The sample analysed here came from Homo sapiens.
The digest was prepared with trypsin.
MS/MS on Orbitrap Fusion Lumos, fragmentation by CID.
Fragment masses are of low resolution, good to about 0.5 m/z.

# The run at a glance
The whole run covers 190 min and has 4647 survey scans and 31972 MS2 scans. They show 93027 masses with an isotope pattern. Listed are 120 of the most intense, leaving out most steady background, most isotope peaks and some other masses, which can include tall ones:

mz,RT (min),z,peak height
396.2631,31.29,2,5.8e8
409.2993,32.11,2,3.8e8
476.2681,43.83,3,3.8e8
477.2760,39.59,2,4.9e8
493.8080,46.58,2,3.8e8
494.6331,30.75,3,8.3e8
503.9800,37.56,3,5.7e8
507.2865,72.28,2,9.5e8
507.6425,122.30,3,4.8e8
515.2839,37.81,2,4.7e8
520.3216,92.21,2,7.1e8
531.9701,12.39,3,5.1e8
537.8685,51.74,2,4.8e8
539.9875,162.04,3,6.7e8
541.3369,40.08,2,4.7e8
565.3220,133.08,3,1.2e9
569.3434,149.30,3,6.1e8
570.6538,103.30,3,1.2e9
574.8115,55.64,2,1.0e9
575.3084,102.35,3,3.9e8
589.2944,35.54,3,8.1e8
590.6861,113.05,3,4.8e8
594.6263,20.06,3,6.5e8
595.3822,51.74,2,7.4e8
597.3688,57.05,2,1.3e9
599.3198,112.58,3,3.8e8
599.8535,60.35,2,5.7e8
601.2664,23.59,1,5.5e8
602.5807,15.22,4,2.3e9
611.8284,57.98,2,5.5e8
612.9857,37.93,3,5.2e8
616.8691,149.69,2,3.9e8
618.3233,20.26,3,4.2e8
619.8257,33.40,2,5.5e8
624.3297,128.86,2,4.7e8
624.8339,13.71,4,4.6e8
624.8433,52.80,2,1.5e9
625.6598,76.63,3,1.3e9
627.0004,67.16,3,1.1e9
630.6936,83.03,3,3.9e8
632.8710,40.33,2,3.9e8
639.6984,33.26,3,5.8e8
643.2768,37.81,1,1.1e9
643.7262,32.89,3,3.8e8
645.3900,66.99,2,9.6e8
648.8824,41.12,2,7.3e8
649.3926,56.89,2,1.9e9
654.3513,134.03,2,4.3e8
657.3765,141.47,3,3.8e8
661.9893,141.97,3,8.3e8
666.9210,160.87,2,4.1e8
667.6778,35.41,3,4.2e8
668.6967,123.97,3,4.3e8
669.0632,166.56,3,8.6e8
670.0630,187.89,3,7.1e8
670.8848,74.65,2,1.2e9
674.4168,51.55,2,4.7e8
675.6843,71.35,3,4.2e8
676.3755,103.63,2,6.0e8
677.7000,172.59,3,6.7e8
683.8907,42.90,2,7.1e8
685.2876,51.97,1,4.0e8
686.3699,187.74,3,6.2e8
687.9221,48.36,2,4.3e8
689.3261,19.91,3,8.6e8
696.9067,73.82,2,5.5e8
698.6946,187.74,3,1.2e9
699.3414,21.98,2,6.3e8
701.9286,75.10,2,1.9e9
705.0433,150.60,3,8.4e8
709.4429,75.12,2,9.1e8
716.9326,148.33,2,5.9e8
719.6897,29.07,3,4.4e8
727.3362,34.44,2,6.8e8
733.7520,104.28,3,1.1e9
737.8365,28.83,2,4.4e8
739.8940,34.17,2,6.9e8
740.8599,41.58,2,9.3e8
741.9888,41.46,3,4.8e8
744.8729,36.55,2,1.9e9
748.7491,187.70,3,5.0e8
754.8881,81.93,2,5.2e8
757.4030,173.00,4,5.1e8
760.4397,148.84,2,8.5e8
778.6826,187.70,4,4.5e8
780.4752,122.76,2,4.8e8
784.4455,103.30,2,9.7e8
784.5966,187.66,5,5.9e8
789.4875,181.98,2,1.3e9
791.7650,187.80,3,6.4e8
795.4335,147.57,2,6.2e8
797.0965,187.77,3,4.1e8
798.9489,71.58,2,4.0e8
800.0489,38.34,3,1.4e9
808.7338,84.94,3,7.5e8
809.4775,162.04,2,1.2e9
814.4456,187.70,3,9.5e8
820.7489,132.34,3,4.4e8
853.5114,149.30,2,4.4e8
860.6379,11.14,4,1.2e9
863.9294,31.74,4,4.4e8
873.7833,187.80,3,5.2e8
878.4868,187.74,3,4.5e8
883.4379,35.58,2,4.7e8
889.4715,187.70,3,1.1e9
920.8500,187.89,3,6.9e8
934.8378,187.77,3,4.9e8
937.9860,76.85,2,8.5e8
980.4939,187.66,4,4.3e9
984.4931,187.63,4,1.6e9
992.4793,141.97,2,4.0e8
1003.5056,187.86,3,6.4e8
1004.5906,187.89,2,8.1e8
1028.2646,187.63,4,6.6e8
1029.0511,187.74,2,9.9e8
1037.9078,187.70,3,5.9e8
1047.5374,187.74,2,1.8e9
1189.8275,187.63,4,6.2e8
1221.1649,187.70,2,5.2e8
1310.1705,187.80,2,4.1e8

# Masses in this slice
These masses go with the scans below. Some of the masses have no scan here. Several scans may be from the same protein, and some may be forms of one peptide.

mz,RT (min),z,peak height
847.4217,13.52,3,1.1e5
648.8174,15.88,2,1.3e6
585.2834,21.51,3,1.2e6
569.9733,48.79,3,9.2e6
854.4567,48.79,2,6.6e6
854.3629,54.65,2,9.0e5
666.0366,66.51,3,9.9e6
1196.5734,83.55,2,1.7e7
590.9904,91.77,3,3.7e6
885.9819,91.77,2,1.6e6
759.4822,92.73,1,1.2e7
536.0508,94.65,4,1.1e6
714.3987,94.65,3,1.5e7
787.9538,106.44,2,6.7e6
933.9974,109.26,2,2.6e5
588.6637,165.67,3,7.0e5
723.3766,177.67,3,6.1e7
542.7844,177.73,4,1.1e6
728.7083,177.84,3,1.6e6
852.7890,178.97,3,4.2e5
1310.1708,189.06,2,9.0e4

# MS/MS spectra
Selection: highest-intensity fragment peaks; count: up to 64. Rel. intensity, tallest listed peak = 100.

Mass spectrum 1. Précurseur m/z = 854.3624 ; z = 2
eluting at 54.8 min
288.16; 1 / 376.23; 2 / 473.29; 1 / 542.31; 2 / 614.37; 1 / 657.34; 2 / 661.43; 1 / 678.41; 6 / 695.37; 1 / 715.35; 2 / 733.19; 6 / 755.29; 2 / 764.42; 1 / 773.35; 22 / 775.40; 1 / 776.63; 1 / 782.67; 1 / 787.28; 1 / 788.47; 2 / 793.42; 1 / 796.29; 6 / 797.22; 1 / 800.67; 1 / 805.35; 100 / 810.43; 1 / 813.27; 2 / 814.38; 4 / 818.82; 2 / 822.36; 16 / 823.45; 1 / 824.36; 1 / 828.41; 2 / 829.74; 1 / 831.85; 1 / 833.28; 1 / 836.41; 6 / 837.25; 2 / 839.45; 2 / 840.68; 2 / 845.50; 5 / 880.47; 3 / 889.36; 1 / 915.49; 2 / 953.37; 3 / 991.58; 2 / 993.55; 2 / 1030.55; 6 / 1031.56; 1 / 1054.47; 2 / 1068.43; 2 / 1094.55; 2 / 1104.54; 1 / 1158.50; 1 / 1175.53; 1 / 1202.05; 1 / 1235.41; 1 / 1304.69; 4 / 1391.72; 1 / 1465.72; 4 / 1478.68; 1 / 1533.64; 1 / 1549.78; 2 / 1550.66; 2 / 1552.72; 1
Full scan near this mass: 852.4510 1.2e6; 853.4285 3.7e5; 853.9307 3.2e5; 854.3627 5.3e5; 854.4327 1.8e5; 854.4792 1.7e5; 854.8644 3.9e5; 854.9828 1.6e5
Best match: [TMT6plex]-GSVS[Phospho]DEEM[Oxidation]MELR
Reliability: 45%
Competing matches: [TMT6plex]-GSVS[Phospho]DEEMM[Oxidation]ELR (40%)
Peak labels for the first candidate: 542.31 (b4-H3PO4) | 657.34 (b5-H3PO4) | 678.41 (y5-NH3) | 755.29 (b5) | 805.35 (parent-H3PO4^2+) | 845.50 (parent-H2O^2+) | 915.49 (b7-H3PO4) | 953.37 (y7)

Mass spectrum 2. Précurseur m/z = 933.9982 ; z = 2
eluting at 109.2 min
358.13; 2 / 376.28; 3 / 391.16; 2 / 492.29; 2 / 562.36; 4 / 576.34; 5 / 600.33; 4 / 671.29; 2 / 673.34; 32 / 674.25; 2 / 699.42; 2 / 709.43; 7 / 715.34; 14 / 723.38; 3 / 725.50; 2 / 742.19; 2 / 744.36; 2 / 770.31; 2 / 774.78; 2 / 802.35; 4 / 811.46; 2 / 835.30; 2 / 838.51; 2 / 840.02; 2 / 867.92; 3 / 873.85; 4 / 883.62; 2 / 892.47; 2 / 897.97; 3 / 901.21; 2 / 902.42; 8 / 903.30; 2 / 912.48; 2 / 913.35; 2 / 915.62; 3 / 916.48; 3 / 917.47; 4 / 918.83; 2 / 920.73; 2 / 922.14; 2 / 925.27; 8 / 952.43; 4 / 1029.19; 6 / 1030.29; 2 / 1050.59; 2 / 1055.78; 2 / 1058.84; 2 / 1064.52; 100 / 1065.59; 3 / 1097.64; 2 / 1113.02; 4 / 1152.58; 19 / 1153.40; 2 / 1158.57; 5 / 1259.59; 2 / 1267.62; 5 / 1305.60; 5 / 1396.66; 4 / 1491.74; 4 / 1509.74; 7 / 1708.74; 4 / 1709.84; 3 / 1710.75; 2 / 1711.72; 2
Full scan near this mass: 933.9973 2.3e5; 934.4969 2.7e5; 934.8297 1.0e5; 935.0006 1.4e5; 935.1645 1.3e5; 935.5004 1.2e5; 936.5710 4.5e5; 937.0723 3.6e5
Best match: [TMT6plex]-QLEN[Deamidated]SLNEFGEK[TMT6plex]
Reliability: 99%
Competing matches: none in contention
Peak labels: 376.28 (y1) | 562.36 (y3) | 600.33 (b3) | 709.43 (y4) | 715.34 (b4) | 802.35 (b5) | 838.51 (y5) | 915.62 (b6) | 952.43 (y6) | 1152.58 (y8) | 1153.40 (y8 M+1) | 1158.57 (b8) | 1267.62 (y9) | 1305.60 (b9) | 1396.66 (y10) | 1509.74 (y11)

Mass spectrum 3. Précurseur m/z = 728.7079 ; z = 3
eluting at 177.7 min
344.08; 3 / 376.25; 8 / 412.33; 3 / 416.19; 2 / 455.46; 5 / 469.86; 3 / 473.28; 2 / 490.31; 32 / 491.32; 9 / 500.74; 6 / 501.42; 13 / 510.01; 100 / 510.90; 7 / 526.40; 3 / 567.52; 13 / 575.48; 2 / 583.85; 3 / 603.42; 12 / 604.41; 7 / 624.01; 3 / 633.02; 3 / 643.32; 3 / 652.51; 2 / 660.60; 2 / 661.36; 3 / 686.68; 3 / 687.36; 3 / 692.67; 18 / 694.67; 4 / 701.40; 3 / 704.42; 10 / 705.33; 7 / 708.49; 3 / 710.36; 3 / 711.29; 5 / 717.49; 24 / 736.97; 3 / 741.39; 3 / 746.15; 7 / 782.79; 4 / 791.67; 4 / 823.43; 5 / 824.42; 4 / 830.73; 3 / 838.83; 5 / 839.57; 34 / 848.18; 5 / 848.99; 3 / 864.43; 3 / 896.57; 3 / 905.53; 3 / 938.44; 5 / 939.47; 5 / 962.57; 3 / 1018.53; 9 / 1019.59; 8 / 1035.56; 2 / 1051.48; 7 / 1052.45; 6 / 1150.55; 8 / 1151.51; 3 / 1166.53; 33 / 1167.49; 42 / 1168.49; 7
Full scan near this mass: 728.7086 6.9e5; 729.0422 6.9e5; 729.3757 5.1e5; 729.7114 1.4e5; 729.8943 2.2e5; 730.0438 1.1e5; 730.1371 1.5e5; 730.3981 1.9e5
Best match: [TMT6plex]-FM[Oxidation]ADIDLDPGC[Carbamidomethyl]TLNK[TMT6plex]
Reliability: 99%
Competing matches: none in contention
Peak labels: 376.25 (y1) | 473.28 (y2-NH3) | 490.31 (y2) | 491.32 (y2 M+1) | 510.01 (y7^2+) | 567.52 (y8^2+) | 583.85 (b8^2+) | 603.42 (y3) | 687.36 (y4-NH3) | 704.42 (y4) | 710.36 (b4) | 823.43 (b5) | 864.43 (y5) | 938.44 (b6) | 1018.53 (y7) | 1051.48 (b7) | 1166.53 (b8)

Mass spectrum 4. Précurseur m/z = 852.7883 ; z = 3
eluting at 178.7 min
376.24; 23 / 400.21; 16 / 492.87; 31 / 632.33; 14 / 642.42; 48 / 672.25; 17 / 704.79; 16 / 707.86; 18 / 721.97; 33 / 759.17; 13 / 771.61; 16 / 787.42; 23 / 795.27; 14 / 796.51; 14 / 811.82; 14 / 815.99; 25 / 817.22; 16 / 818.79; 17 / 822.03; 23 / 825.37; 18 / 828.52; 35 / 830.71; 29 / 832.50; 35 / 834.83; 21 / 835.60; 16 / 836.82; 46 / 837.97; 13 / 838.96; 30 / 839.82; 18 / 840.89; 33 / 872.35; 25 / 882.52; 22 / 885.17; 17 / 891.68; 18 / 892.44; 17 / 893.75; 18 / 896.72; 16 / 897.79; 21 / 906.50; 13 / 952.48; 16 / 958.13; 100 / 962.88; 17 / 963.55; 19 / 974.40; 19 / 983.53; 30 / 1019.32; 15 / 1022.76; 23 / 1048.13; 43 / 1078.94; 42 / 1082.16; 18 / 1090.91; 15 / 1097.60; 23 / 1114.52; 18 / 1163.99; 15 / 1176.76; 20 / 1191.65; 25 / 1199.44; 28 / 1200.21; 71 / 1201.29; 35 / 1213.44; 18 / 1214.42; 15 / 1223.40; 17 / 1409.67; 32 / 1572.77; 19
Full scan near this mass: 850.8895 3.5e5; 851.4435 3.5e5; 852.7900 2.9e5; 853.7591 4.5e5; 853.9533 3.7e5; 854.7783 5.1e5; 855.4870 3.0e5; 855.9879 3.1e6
Best match: [TMT6plex]-GIIEGERYPVVMSTYLGVMGR
Reliability: 99%
Competing matches: none in contention
Peak labels: 400.21 (b2) | 492.87 (b7^2+) | 632.33 (y6) | 642.42 (b4) | 721.97 (b11^2+) | 795.27 (y7) | 822.03 (b13-H2O^2+) | 828.52 (b6) | 896.72 (y8) | 958.13 (y17^2+) | 983.53 (y9) | 1022.76 (y18^2+) | 1048.13 (b17^2+) | 1078.94 (y19^2+) | 1097.60 (b18^2+ or y10-NH3) | 1114.52 (y10) | 1191.65 (b20^2+) | 1213.44 (y11) | 1214.42 (y11 M+1) | 1409.67 (y13) | 1572.77 (y14)

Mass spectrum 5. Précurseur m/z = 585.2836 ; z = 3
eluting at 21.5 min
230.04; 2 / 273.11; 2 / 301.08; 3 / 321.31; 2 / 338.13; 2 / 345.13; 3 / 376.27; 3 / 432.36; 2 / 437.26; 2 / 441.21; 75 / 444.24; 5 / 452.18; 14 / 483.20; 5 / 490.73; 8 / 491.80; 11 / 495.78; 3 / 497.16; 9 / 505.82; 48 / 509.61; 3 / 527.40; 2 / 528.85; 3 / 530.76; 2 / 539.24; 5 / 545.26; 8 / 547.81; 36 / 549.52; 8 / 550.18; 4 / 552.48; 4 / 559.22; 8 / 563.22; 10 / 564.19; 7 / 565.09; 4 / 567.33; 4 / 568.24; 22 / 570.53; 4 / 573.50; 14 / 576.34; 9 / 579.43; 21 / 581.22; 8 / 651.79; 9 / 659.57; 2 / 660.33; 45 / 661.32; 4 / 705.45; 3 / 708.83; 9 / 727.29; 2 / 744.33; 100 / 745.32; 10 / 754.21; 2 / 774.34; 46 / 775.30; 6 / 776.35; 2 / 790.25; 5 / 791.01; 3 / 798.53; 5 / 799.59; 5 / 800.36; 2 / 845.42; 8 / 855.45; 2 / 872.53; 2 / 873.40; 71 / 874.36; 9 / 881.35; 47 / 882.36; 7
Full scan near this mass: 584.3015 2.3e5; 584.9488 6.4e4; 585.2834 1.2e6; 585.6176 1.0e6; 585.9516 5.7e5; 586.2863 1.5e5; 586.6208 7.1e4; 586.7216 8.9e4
Best match: not identified

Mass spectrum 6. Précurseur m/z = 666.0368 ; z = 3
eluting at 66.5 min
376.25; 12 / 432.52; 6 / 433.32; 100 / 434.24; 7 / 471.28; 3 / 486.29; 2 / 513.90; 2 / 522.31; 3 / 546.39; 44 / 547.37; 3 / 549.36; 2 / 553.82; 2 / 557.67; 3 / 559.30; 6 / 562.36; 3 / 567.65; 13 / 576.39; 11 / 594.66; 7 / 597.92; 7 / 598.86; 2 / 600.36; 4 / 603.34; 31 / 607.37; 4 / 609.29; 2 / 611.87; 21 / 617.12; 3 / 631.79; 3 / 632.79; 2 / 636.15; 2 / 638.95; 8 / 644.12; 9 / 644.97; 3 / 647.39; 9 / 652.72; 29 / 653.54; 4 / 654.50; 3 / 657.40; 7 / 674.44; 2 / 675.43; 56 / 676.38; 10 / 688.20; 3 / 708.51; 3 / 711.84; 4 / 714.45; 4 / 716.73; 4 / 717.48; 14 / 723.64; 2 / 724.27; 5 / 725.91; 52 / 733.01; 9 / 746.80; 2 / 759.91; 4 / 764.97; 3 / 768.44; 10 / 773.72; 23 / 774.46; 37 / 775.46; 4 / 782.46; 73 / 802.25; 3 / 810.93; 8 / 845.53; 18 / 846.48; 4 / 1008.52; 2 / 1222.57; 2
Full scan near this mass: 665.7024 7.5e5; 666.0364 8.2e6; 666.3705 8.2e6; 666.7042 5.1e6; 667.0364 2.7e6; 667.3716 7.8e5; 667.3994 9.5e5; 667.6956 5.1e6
Best match: K[TMT6plex]LENC[Carbamidomethyl]NYAVELGK[TMT6plex]
Reliability: 75%
Competing matches: K[TMT6plex]IENC[Carbamidomethyl]NYAVELGK[TMT6plex] (15%)
Peak labels for the first candidate: 376.25 (y1) | 433.32 (y2) | 434.24 (y2 M+1) | 471.28 (b2) | 546.39 (y3) | 547.37 (y3 M+1) | 567.65 (b7-H2O^2+ or b7-NH3^2+) | 576.39 (b7^2+) | 600.36 (b3) | 611.87 (b8^2+) | 652.72 (b9-H2O^2+ or b9-NH3^2+) | 657.40 (y4-H2O) | 675.43 (y4) | 676.38 (y4 M+1) | 714.45 (b4) | 725.91 (b10^2+) | 773.72 (b11-H2O^2+ or b11-NH3^2+) | 774.46 (y5) | 775.46 (y5 M+1) | 782.46 (b11^2+) | 810.93 (b12^2+ or y12-H2O^2+) | 845.53 (y6) | 1008.52 (y7) | 1222.57 (b8)

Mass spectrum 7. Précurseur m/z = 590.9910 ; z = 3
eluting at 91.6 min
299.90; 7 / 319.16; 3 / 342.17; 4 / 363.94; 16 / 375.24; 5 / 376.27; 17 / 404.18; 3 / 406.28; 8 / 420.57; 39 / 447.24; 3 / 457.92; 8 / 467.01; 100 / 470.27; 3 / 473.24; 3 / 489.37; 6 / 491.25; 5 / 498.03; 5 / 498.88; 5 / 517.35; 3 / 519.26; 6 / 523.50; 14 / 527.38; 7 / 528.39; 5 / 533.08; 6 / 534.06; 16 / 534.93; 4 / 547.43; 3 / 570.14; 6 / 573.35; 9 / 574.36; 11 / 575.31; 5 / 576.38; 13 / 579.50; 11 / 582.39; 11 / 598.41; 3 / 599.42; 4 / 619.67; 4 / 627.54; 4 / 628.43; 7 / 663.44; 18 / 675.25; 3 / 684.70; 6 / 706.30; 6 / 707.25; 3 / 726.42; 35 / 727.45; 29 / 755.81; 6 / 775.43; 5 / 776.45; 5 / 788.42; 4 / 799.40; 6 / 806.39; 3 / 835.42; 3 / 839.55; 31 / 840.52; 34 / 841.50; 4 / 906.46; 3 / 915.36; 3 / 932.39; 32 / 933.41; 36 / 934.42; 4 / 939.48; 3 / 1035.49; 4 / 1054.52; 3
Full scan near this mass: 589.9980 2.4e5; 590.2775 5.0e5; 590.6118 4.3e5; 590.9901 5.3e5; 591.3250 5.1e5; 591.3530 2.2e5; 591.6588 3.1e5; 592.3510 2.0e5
Best match: [TMT6plex]-LALAQLPEDGSQGSR
Reliability: 99%
Competing matches: none in contention
Peak labels: 319.16 (y3) | 363.94 (b5^2+) | 420.57 (b6^2+) | 447.24 (y4) | 467.01 (y9^2+) | 523.50 (y10^2+) | 527.38 (b3) | 573.35 (y6-H2O) | 598.41 (b4) | 706.30 (y7) | 707.25 (y7 M+1) | 726.42 (b5) | 835.42 (y8) | 839.55 (b6) | 932.39 (y9)

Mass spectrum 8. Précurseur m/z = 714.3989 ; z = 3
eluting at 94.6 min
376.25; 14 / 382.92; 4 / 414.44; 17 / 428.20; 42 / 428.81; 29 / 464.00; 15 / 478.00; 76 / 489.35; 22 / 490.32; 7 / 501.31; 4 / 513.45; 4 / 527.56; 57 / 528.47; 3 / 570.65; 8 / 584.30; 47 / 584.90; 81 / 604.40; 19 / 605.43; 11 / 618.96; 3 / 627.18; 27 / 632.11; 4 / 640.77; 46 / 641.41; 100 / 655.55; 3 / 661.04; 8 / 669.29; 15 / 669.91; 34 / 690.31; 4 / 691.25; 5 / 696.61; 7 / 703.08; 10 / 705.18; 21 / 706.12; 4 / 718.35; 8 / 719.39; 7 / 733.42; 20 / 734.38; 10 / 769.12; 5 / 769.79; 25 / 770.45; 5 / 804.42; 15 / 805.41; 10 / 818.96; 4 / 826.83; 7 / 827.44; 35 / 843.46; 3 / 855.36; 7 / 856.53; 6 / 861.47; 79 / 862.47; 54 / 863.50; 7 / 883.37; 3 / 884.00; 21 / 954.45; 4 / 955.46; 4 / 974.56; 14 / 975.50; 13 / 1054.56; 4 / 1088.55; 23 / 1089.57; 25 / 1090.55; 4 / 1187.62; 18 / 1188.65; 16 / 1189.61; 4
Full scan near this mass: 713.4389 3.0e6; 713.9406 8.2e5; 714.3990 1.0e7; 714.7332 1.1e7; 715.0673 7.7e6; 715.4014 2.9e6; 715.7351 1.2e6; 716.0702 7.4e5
Best match: [TMT6plex]-SAIGC[Carbamidomethyl]HVVNIGAEDLK[TMT6plex]
Reliability: 99%
Competing matches: none in contention
Peak labels: 376.25 (y1) | 428.20 (b6^2+) | 478.00 (b7^2+) | 489.35 (y2) | 490.32 (y2 M+1) | 501.31 (b3) | 527.56 (b8^2+) | 584.30 (b9^2+) | 604.40 (y3) | 640.77 (b10^2+) | 669.29 (b11^2+) | 705.18 (b12^2+) | 718.35 (b5) | 733.42 (y4) | 734.38 (y4 M+1) | 769.79 (b13^2+) | 804.42 (y5) | 805.41 (y5 M+1) | 826.83 (b14^2+) | 843.46 (y6-H2O) | 855.36 (b6) | 861.47 (y6) | 862.47 (y6 M+1) | 883.37 (b15^2+) | 954.45 (b7) | 974.56 (y7) | 1088.55 (y8) | 1187.62 (y9) | 1188.65 (y9 M+1)

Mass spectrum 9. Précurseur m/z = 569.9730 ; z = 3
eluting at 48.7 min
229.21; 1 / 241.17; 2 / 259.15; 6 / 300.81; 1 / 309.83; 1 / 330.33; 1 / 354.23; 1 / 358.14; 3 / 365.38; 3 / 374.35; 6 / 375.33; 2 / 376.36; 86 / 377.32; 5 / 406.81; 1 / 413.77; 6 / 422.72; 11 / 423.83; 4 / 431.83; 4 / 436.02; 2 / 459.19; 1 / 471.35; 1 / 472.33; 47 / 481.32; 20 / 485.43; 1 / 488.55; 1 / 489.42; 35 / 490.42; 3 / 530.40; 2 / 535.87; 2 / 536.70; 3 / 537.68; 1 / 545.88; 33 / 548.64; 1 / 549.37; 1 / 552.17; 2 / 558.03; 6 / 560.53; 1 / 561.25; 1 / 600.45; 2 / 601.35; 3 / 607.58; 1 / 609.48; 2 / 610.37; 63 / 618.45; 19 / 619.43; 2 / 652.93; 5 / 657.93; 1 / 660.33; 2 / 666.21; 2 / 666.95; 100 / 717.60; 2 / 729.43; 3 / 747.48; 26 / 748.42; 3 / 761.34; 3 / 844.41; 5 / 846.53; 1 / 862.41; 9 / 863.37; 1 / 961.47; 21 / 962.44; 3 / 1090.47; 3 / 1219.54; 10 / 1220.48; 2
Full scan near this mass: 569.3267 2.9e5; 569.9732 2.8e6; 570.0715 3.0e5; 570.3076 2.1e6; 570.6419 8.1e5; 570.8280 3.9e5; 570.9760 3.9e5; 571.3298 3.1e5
Best match: [TMT6plex]-DGEETTVEEIK[TMT6plex]
Reliability: 99%
Competing matches: none in contention
Peak labels: 376.36 (y1) | 377.32 (y1 M+1) | 422.72 (b6-H2O^2+) | 431.83 (b6^2+) | 472.33 (b7-H2O^2+ or y2-NH3) | 481.32 (b7^2+) | 489.42 (y2) | 490.42 (y2 M+1) | 536.70 (b8-H2O^2+) | 545.88 (b8^2+) | 610.37 (b9^2+) | 618.45 (y3) | 619.43 (y3 M+1) | 666.95 (b10^2+) | 729.43 (y4-H2O) | 747.48 (y4) | 748.42 (y4 M+1) | 761.34 (b5) | 844.41 (b6-H2O) | 846.53 (y5) | 862.41 (b6) | 863.37 (b6 M+1) | 961.47 (b7) | 962.44 (b7 M+1) | 1090.47 (b8) | 1219.54 (b9) | 1220.48 (b9 M+1)

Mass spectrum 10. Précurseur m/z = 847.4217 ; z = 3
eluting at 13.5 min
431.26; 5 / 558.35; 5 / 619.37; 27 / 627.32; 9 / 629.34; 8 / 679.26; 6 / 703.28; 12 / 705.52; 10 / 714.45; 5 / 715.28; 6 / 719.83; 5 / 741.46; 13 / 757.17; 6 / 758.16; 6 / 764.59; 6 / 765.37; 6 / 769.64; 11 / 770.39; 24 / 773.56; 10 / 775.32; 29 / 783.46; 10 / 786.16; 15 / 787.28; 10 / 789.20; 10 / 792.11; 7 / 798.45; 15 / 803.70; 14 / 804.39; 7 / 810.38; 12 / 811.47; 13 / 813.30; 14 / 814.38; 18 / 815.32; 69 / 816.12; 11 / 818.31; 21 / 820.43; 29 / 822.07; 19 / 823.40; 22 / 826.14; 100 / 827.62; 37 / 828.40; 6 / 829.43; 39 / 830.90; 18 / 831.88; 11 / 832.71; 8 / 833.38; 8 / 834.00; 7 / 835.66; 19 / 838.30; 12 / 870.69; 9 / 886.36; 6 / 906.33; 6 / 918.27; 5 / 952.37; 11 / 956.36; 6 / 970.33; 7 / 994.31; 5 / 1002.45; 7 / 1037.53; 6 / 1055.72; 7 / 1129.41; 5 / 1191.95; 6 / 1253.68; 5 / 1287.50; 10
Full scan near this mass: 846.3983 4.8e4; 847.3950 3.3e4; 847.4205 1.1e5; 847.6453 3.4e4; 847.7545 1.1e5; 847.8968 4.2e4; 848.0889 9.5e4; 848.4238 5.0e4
Best match: [TMT6plex]-SNPTPM[Oxidation]EPTSPGEHQQNSK[TMT6plex]
Reliability: 90%
Competing matches: none in contention
Peak labels: 431.26 (b2) | 627.32 (y9^2+) | 629.34 (b4) | 705.52 (y4) | 786.16 (b13^2+) | 833.38 (y5) | 956.36 (y15^2+) | 970.33 (y6) | 1002.45 (b7) | 1055.72 (y17^2+) | 1253.68 (y9) | 1287.50 (b10)

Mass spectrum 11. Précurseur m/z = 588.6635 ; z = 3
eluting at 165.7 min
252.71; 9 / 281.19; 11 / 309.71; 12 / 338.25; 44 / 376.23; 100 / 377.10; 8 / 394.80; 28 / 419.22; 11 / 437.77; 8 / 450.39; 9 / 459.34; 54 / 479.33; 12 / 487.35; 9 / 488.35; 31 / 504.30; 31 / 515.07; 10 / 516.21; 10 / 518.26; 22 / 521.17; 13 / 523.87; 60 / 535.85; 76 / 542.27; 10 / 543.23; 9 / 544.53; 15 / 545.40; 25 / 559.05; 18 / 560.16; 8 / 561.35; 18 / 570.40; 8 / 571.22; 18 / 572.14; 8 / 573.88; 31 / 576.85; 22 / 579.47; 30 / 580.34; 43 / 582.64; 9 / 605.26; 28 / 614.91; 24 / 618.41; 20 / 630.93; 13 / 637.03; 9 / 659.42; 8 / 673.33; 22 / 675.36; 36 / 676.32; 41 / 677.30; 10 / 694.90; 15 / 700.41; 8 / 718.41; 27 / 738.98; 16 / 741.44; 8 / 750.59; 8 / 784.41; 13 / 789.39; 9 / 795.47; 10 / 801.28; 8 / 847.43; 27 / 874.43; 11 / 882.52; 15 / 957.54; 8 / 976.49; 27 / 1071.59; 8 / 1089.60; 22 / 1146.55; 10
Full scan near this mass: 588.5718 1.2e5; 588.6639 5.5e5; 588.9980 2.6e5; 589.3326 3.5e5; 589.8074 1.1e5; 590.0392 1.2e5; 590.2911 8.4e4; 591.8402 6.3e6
Best match: YTLNILEEIGGGQK[TMT6plex]
Reliability: 99%
Competing matches: none in contention
Peak labels: 252.71 (y2^2+) | 281.19 (y3^2+) | 309.71 (y4^2+) | 338.25 (y5^2+) | 376.23 (y1) | 377.10 (y1 M+1) | 394.80 (y6^2+) | 450.39 (y7-H2O^2+) | 459.34 (y7^2+) | 504.30 (y2) | 523.87 (y8^2+) | 545.40 (b9^2+) | 561.35 (y3) | 573.88 (b10^2+) | 580.34 (y9^2+) | 582.64 (parent-H2O^3+) | 605.26 (b5) | 618.41 (y4) | 630.93 (b12^2+) | 637.03 (y10^2+) | 675.36 (y5) | 694.90 (b13^2+) | 700.41 (b6-H2O) | 718.41 (b6) | 741.44 (y12-H2O^2+) | 750.59 (y12^2+) | 847.43 (b7) | 976.49 (b8) | 1071.59 (b9-H2O) | 1089.60 (b9) | 1146.55 (b10)

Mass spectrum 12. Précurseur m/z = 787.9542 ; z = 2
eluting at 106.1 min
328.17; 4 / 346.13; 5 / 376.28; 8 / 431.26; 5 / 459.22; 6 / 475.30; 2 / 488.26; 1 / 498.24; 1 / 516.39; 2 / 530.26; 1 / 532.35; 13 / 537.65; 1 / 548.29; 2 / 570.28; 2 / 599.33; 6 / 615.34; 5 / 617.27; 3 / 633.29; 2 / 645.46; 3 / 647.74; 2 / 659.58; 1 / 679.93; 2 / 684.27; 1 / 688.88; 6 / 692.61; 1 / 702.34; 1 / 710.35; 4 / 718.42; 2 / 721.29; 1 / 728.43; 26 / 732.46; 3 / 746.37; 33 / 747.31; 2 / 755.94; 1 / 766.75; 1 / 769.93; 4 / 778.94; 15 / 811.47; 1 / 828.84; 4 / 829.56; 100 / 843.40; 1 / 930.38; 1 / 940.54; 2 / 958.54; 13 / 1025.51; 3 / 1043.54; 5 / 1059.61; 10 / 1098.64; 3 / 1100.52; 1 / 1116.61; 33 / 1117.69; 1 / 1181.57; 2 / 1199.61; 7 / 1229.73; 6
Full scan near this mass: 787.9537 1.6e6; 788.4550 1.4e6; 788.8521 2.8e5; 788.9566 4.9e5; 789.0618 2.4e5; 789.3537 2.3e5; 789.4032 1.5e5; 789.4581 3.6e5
Best match: no peptide assigned

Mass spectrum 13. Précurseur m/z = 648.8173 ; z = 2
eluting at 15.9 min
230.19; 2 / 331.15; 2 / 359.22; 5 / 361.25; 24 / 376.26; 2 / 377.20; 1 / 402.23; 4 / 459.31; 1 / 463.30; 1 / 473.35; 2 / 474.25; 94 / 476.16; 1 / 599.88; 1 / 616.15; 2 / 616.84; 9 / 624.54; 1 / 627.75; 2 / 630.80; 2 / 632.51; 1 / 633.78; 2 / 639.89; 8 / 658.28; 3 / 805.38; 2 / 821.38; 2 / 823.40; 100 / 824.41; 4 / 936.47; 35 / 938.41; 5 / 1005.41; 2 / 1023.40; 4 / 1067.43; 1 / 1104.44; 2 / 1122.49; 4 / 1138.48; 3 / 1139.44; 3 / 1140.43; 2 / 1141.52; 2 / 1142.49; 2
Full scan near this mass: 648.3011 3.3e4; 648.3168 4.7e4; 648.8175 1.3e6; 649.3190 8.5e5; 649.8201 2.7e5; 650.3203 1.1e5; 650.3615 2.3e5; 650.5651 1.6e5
Best match: [TMT6plex]-EDPSYDSVR
Reliability: 99%
Competing matches: none in contention
Peak labels: 359.22 (b1) | 361.25 (y3) | 474.25 (b2) | 639.89 (parent-H2O^2+) | 658.28 (b4) | 805.38 (y7-H2O) | 821.38 (b5) | 823.40 (y7) | 824.41 (y7 M+1) | 936.47 (b6) | 938.41 (y8) | 1005.41 (b7-H2O) | 1023.40 (b7) | 1122.49 (b8)

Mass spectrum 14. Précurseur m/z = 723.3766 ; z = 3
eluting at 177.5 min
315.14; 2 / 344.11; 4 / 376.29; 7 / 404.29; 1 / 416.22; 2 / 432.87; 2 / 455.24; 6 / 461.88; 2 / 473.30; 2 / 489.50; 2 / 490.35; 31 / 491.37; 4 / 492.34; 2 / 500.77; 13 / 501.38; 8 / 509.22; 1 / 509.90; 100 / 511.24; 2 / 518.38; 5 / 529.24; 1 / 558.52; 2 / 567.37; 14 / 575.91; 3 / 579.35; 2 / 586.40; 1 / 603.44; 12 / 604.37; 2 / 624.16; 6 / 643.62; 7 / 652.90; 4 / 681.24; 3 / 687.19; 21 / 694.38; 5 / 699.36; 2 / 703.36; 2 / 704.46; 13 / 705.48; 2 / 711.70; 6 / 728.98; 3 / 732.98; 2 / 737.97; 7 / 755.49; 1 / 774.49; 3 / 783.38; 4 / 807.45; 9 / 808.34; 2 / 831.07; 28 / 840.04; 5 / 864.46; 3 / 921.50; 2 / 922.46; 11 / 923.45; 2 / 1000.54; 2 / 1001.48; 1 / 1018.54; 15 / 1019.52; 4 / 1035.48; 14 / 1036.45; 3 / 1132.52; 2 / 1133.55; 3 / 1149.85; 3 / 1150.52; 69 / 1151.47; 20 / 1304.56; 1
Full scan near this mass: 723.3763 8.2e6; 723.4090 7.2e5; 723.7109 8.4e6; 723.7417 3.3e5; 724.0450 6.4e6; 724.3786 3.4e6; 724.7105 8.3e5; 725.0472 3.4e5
Relative to scan 3, this peptide measures about 15.99 Da lighter. Recurring here: scan 3's y1, y2, y3, y4, y5, y7, y7^2+ and y8^2+. Shifted by that mass: scan 3's b4 to 694.38, b5 to 807.45, b6 to 922.46, b7 to 1035.48, b8 to 1150.52.
Best match: [TMT6plex]-FMADIDLDPGC[Carbamidomethyl]TLNK[TMT6plex]
Reliability: 99%
Competing matches: none in contention
Peak labels: 376.29 (y1) | 473.30 (y2-NH3) | 490.35 (y2) | 491.37 (y2 M+1) | 500.77 (y7-H2O^2+) | 509.90 (y7^2+) | 518.38 (b7^2+) | 567.37 (y8^2+) | 575.91 (b8^2+) | 579.35 (b3) | 603.44 (y3) | 604.37 (y3 M+1) | 652.90 (b10^2+) | 694.38 (b4) | 704.46 (y4) | 705.48 (y4 M+1) | 728.98 (y11-H2O^2+) | 732.98 (b11^2+) | 737.97 (y11^2+) | 774.49 (b12-H2O^2+) | 783.38 (b12^2+) | 807.45 (b5) | 808.34 (b5 M+1) | 831.07 (y13^2+ or b13-H2O^2+) | 840.04 (b13^2+) | 864.46 (y5) | 921.50 (y6) | 922.46 (b6) | 923.45 (b6 M+1) | 1000.54 (y7-H2O) | 1001.48 (y7-H2O M+1) | 1018.54 (y7) | 1019.52 (y7 M+1) | 1035.48 (b7) | 1036.45 (b7 M+1) | 1133.55 (y8) | 1150.52 (b8) | 1151.47 (b8 M+1)

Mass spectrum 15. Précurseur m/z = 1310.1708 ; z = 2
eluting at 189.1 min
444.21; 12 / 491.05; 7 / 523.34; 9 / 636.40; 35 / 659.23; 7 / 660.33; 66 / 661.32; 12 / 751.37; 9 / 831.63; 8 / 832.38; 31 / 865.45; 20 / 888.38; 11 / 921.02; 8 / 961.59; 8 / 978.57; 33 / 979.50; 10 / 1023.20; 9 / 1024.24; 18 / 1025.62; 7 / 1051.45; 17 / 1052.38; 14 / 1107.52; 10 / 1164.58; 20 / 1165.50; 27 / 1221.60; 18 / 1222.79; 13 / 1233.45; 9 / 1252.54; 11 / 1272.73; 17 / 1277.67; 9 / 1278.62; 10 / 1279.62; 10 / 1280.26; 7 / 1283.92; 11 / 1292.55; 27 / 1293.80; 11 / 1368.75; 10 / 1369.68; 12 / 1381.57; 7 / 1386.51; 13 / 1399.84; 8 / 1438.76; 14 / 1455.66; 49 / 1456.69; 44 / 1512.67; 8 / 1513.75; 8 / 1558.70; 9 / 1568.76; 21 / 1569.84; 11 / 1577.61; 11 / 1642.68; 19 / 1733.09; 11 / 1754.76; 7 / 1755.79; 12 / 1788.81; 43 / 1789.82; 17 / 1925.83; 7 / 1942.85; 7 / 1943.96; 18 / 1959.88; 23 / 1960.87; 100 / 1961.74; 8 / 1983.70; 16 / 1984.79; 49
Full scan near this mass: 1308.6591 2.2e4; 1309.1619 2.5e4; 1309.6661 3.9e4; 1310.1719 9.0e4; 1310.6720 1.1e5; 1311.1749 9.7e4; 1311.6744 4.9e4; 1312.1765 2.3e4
Best match: [TMT6plex]-VDTDGNGYISFNELNDLFK[TMT6plex]
Reliability: 99%
Competing matches: none in contention
Peak labels: 444.21 (b2) | 523.34 (y2) | 636.40 (y3) | 660.33 (b4) | 661.32 (b4 M+1) | 751.37 (y4) | 865.45 (y5) | 888.38 (b7) | 961.59 (y6-NH3) | 978.57 (y6) | 979.50 (y6 M+1) | 1051.45 (b8) | 1052.38 (b8 M+1) | 1107.52 (y7) | 1164.58 (b9) | 1221.60 (y8) | 1222.79 (y8 M+1) | 1233.45 (b10-H2O) | 1368.75 (y9) | 1381.57 (b11-NH3) | 1438.76 (y10-NH3) | 1455.66 (y10) | 1456.69 (y10 M+1) | 1512.67 (b12) | 1513.75 (b12 M+1) | 1568.76 (y11) | 1569.84 (y11 M+1) | 1754.76 (b14) | 1788.81 (y13) | 1789.82 (y13 M+1) | 1942.85 (y15-NH3) | 1959.88 (y15)

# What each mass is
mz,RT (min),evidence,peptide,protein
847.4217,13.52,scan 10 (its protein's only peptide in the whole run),[TMT6plex]-SNPTPM[Oxidation]EPTSPGEHQQNSK[TMT6plex],FAM193A (rests on one peptide)
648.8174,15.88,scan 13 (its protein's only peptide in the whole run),[TMT6plex]-EDPSYDSVR,FLI1 (rests on one peptide)
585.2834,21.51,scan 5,unlabelled,-
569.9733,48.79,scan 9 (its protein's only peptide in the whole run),[TMT6plex]-DGEETTVEEIK[TMT6plex],ACSF2 (rests on one peptide)
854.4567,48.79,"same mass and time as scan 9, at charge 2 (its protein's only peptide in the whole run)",[TMT6plex]-DGEETTVEEIK[TMT6plex],ACSF2 (rests on one peptide)
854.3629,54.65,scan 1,[TMT6plex]-GSVS[Phospho]DEEM[Oxidation]MELR (site uncertain),LCP1
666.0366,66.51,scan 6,K[TMT6plex]LENC[Carbamidomethyl]NYAVELGK[TMT6plex] (I or L uncertain),LCP1 (or a close relative)
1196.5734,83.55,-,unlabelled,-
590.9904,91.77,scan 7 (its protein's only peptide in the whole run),[TMT6plex]-LALAQLPEDGSQGSR,TEDC1 (rests on one peptide)
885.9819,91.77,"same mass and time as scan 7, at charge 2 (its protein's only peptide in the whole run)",[TMT6plex]-LALAQLPEDGSQGSR,TEDC1 (rests on one peptide)
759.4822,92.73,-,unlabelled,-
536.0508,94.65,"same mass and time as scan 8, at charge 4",[TMT6plex]-SAIGC[Carbamidomethyl]HVVNIGAEDLK[TMT6plex],LCP1
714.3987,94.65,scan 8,[TMT6plex]-SAIGC[Carbamidomethyl]HVVNIGAEDLK[TMT6plex],LCP1
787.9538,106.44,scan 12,unlabelled,-
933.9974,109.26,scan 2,[TMT6plex]-QLEN[Deamidated]SLNEFGEK[TMT6plex],TARS1
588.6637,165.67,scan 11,YTLNILEEIGGGQK[TMT6plex],LCP1
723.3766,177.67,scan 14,[TMT6plex]-FMADIDLDPGC[Carbamidomethyl]TLNK[TMT6plex],TARS1
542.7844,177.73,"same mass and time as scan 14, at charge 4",[TMT6plex]-FMADIDLDPGC[Carbamidomethyl]TLNK[TMT6plex],TARS1
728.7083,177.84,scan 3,[TMT6plex]-FM[Oxidation]ADIDLDPGC[Carbamidomethyl]TLNK[TMT6plex],TARS1
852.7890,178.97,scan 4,[TMT6plex]-GIIEGERYPVVMSTYLGVMGR,IPO11
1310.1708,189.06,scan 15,[TMT6plex]-VDTDGNGYISFNELNDLFK[TMT6plex],LCP1

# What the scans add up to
- Scans 1, 6, 8, 11 and 15: 5 peptides of Plastin-2 (LCP1, P13796). These scans cover residues 4-15, 21-39, 202-217, 456-468 and 502-515 of its 627 residues. 1 of the peptides could also come from a close relative.
- Scans 2, 3 and 14: 2 peptides of Threonine--tRNA ligase 1, cytoplasmic (TARS1, P26639). These scans cover residues 518-529 and 646-660 of its 723 residues.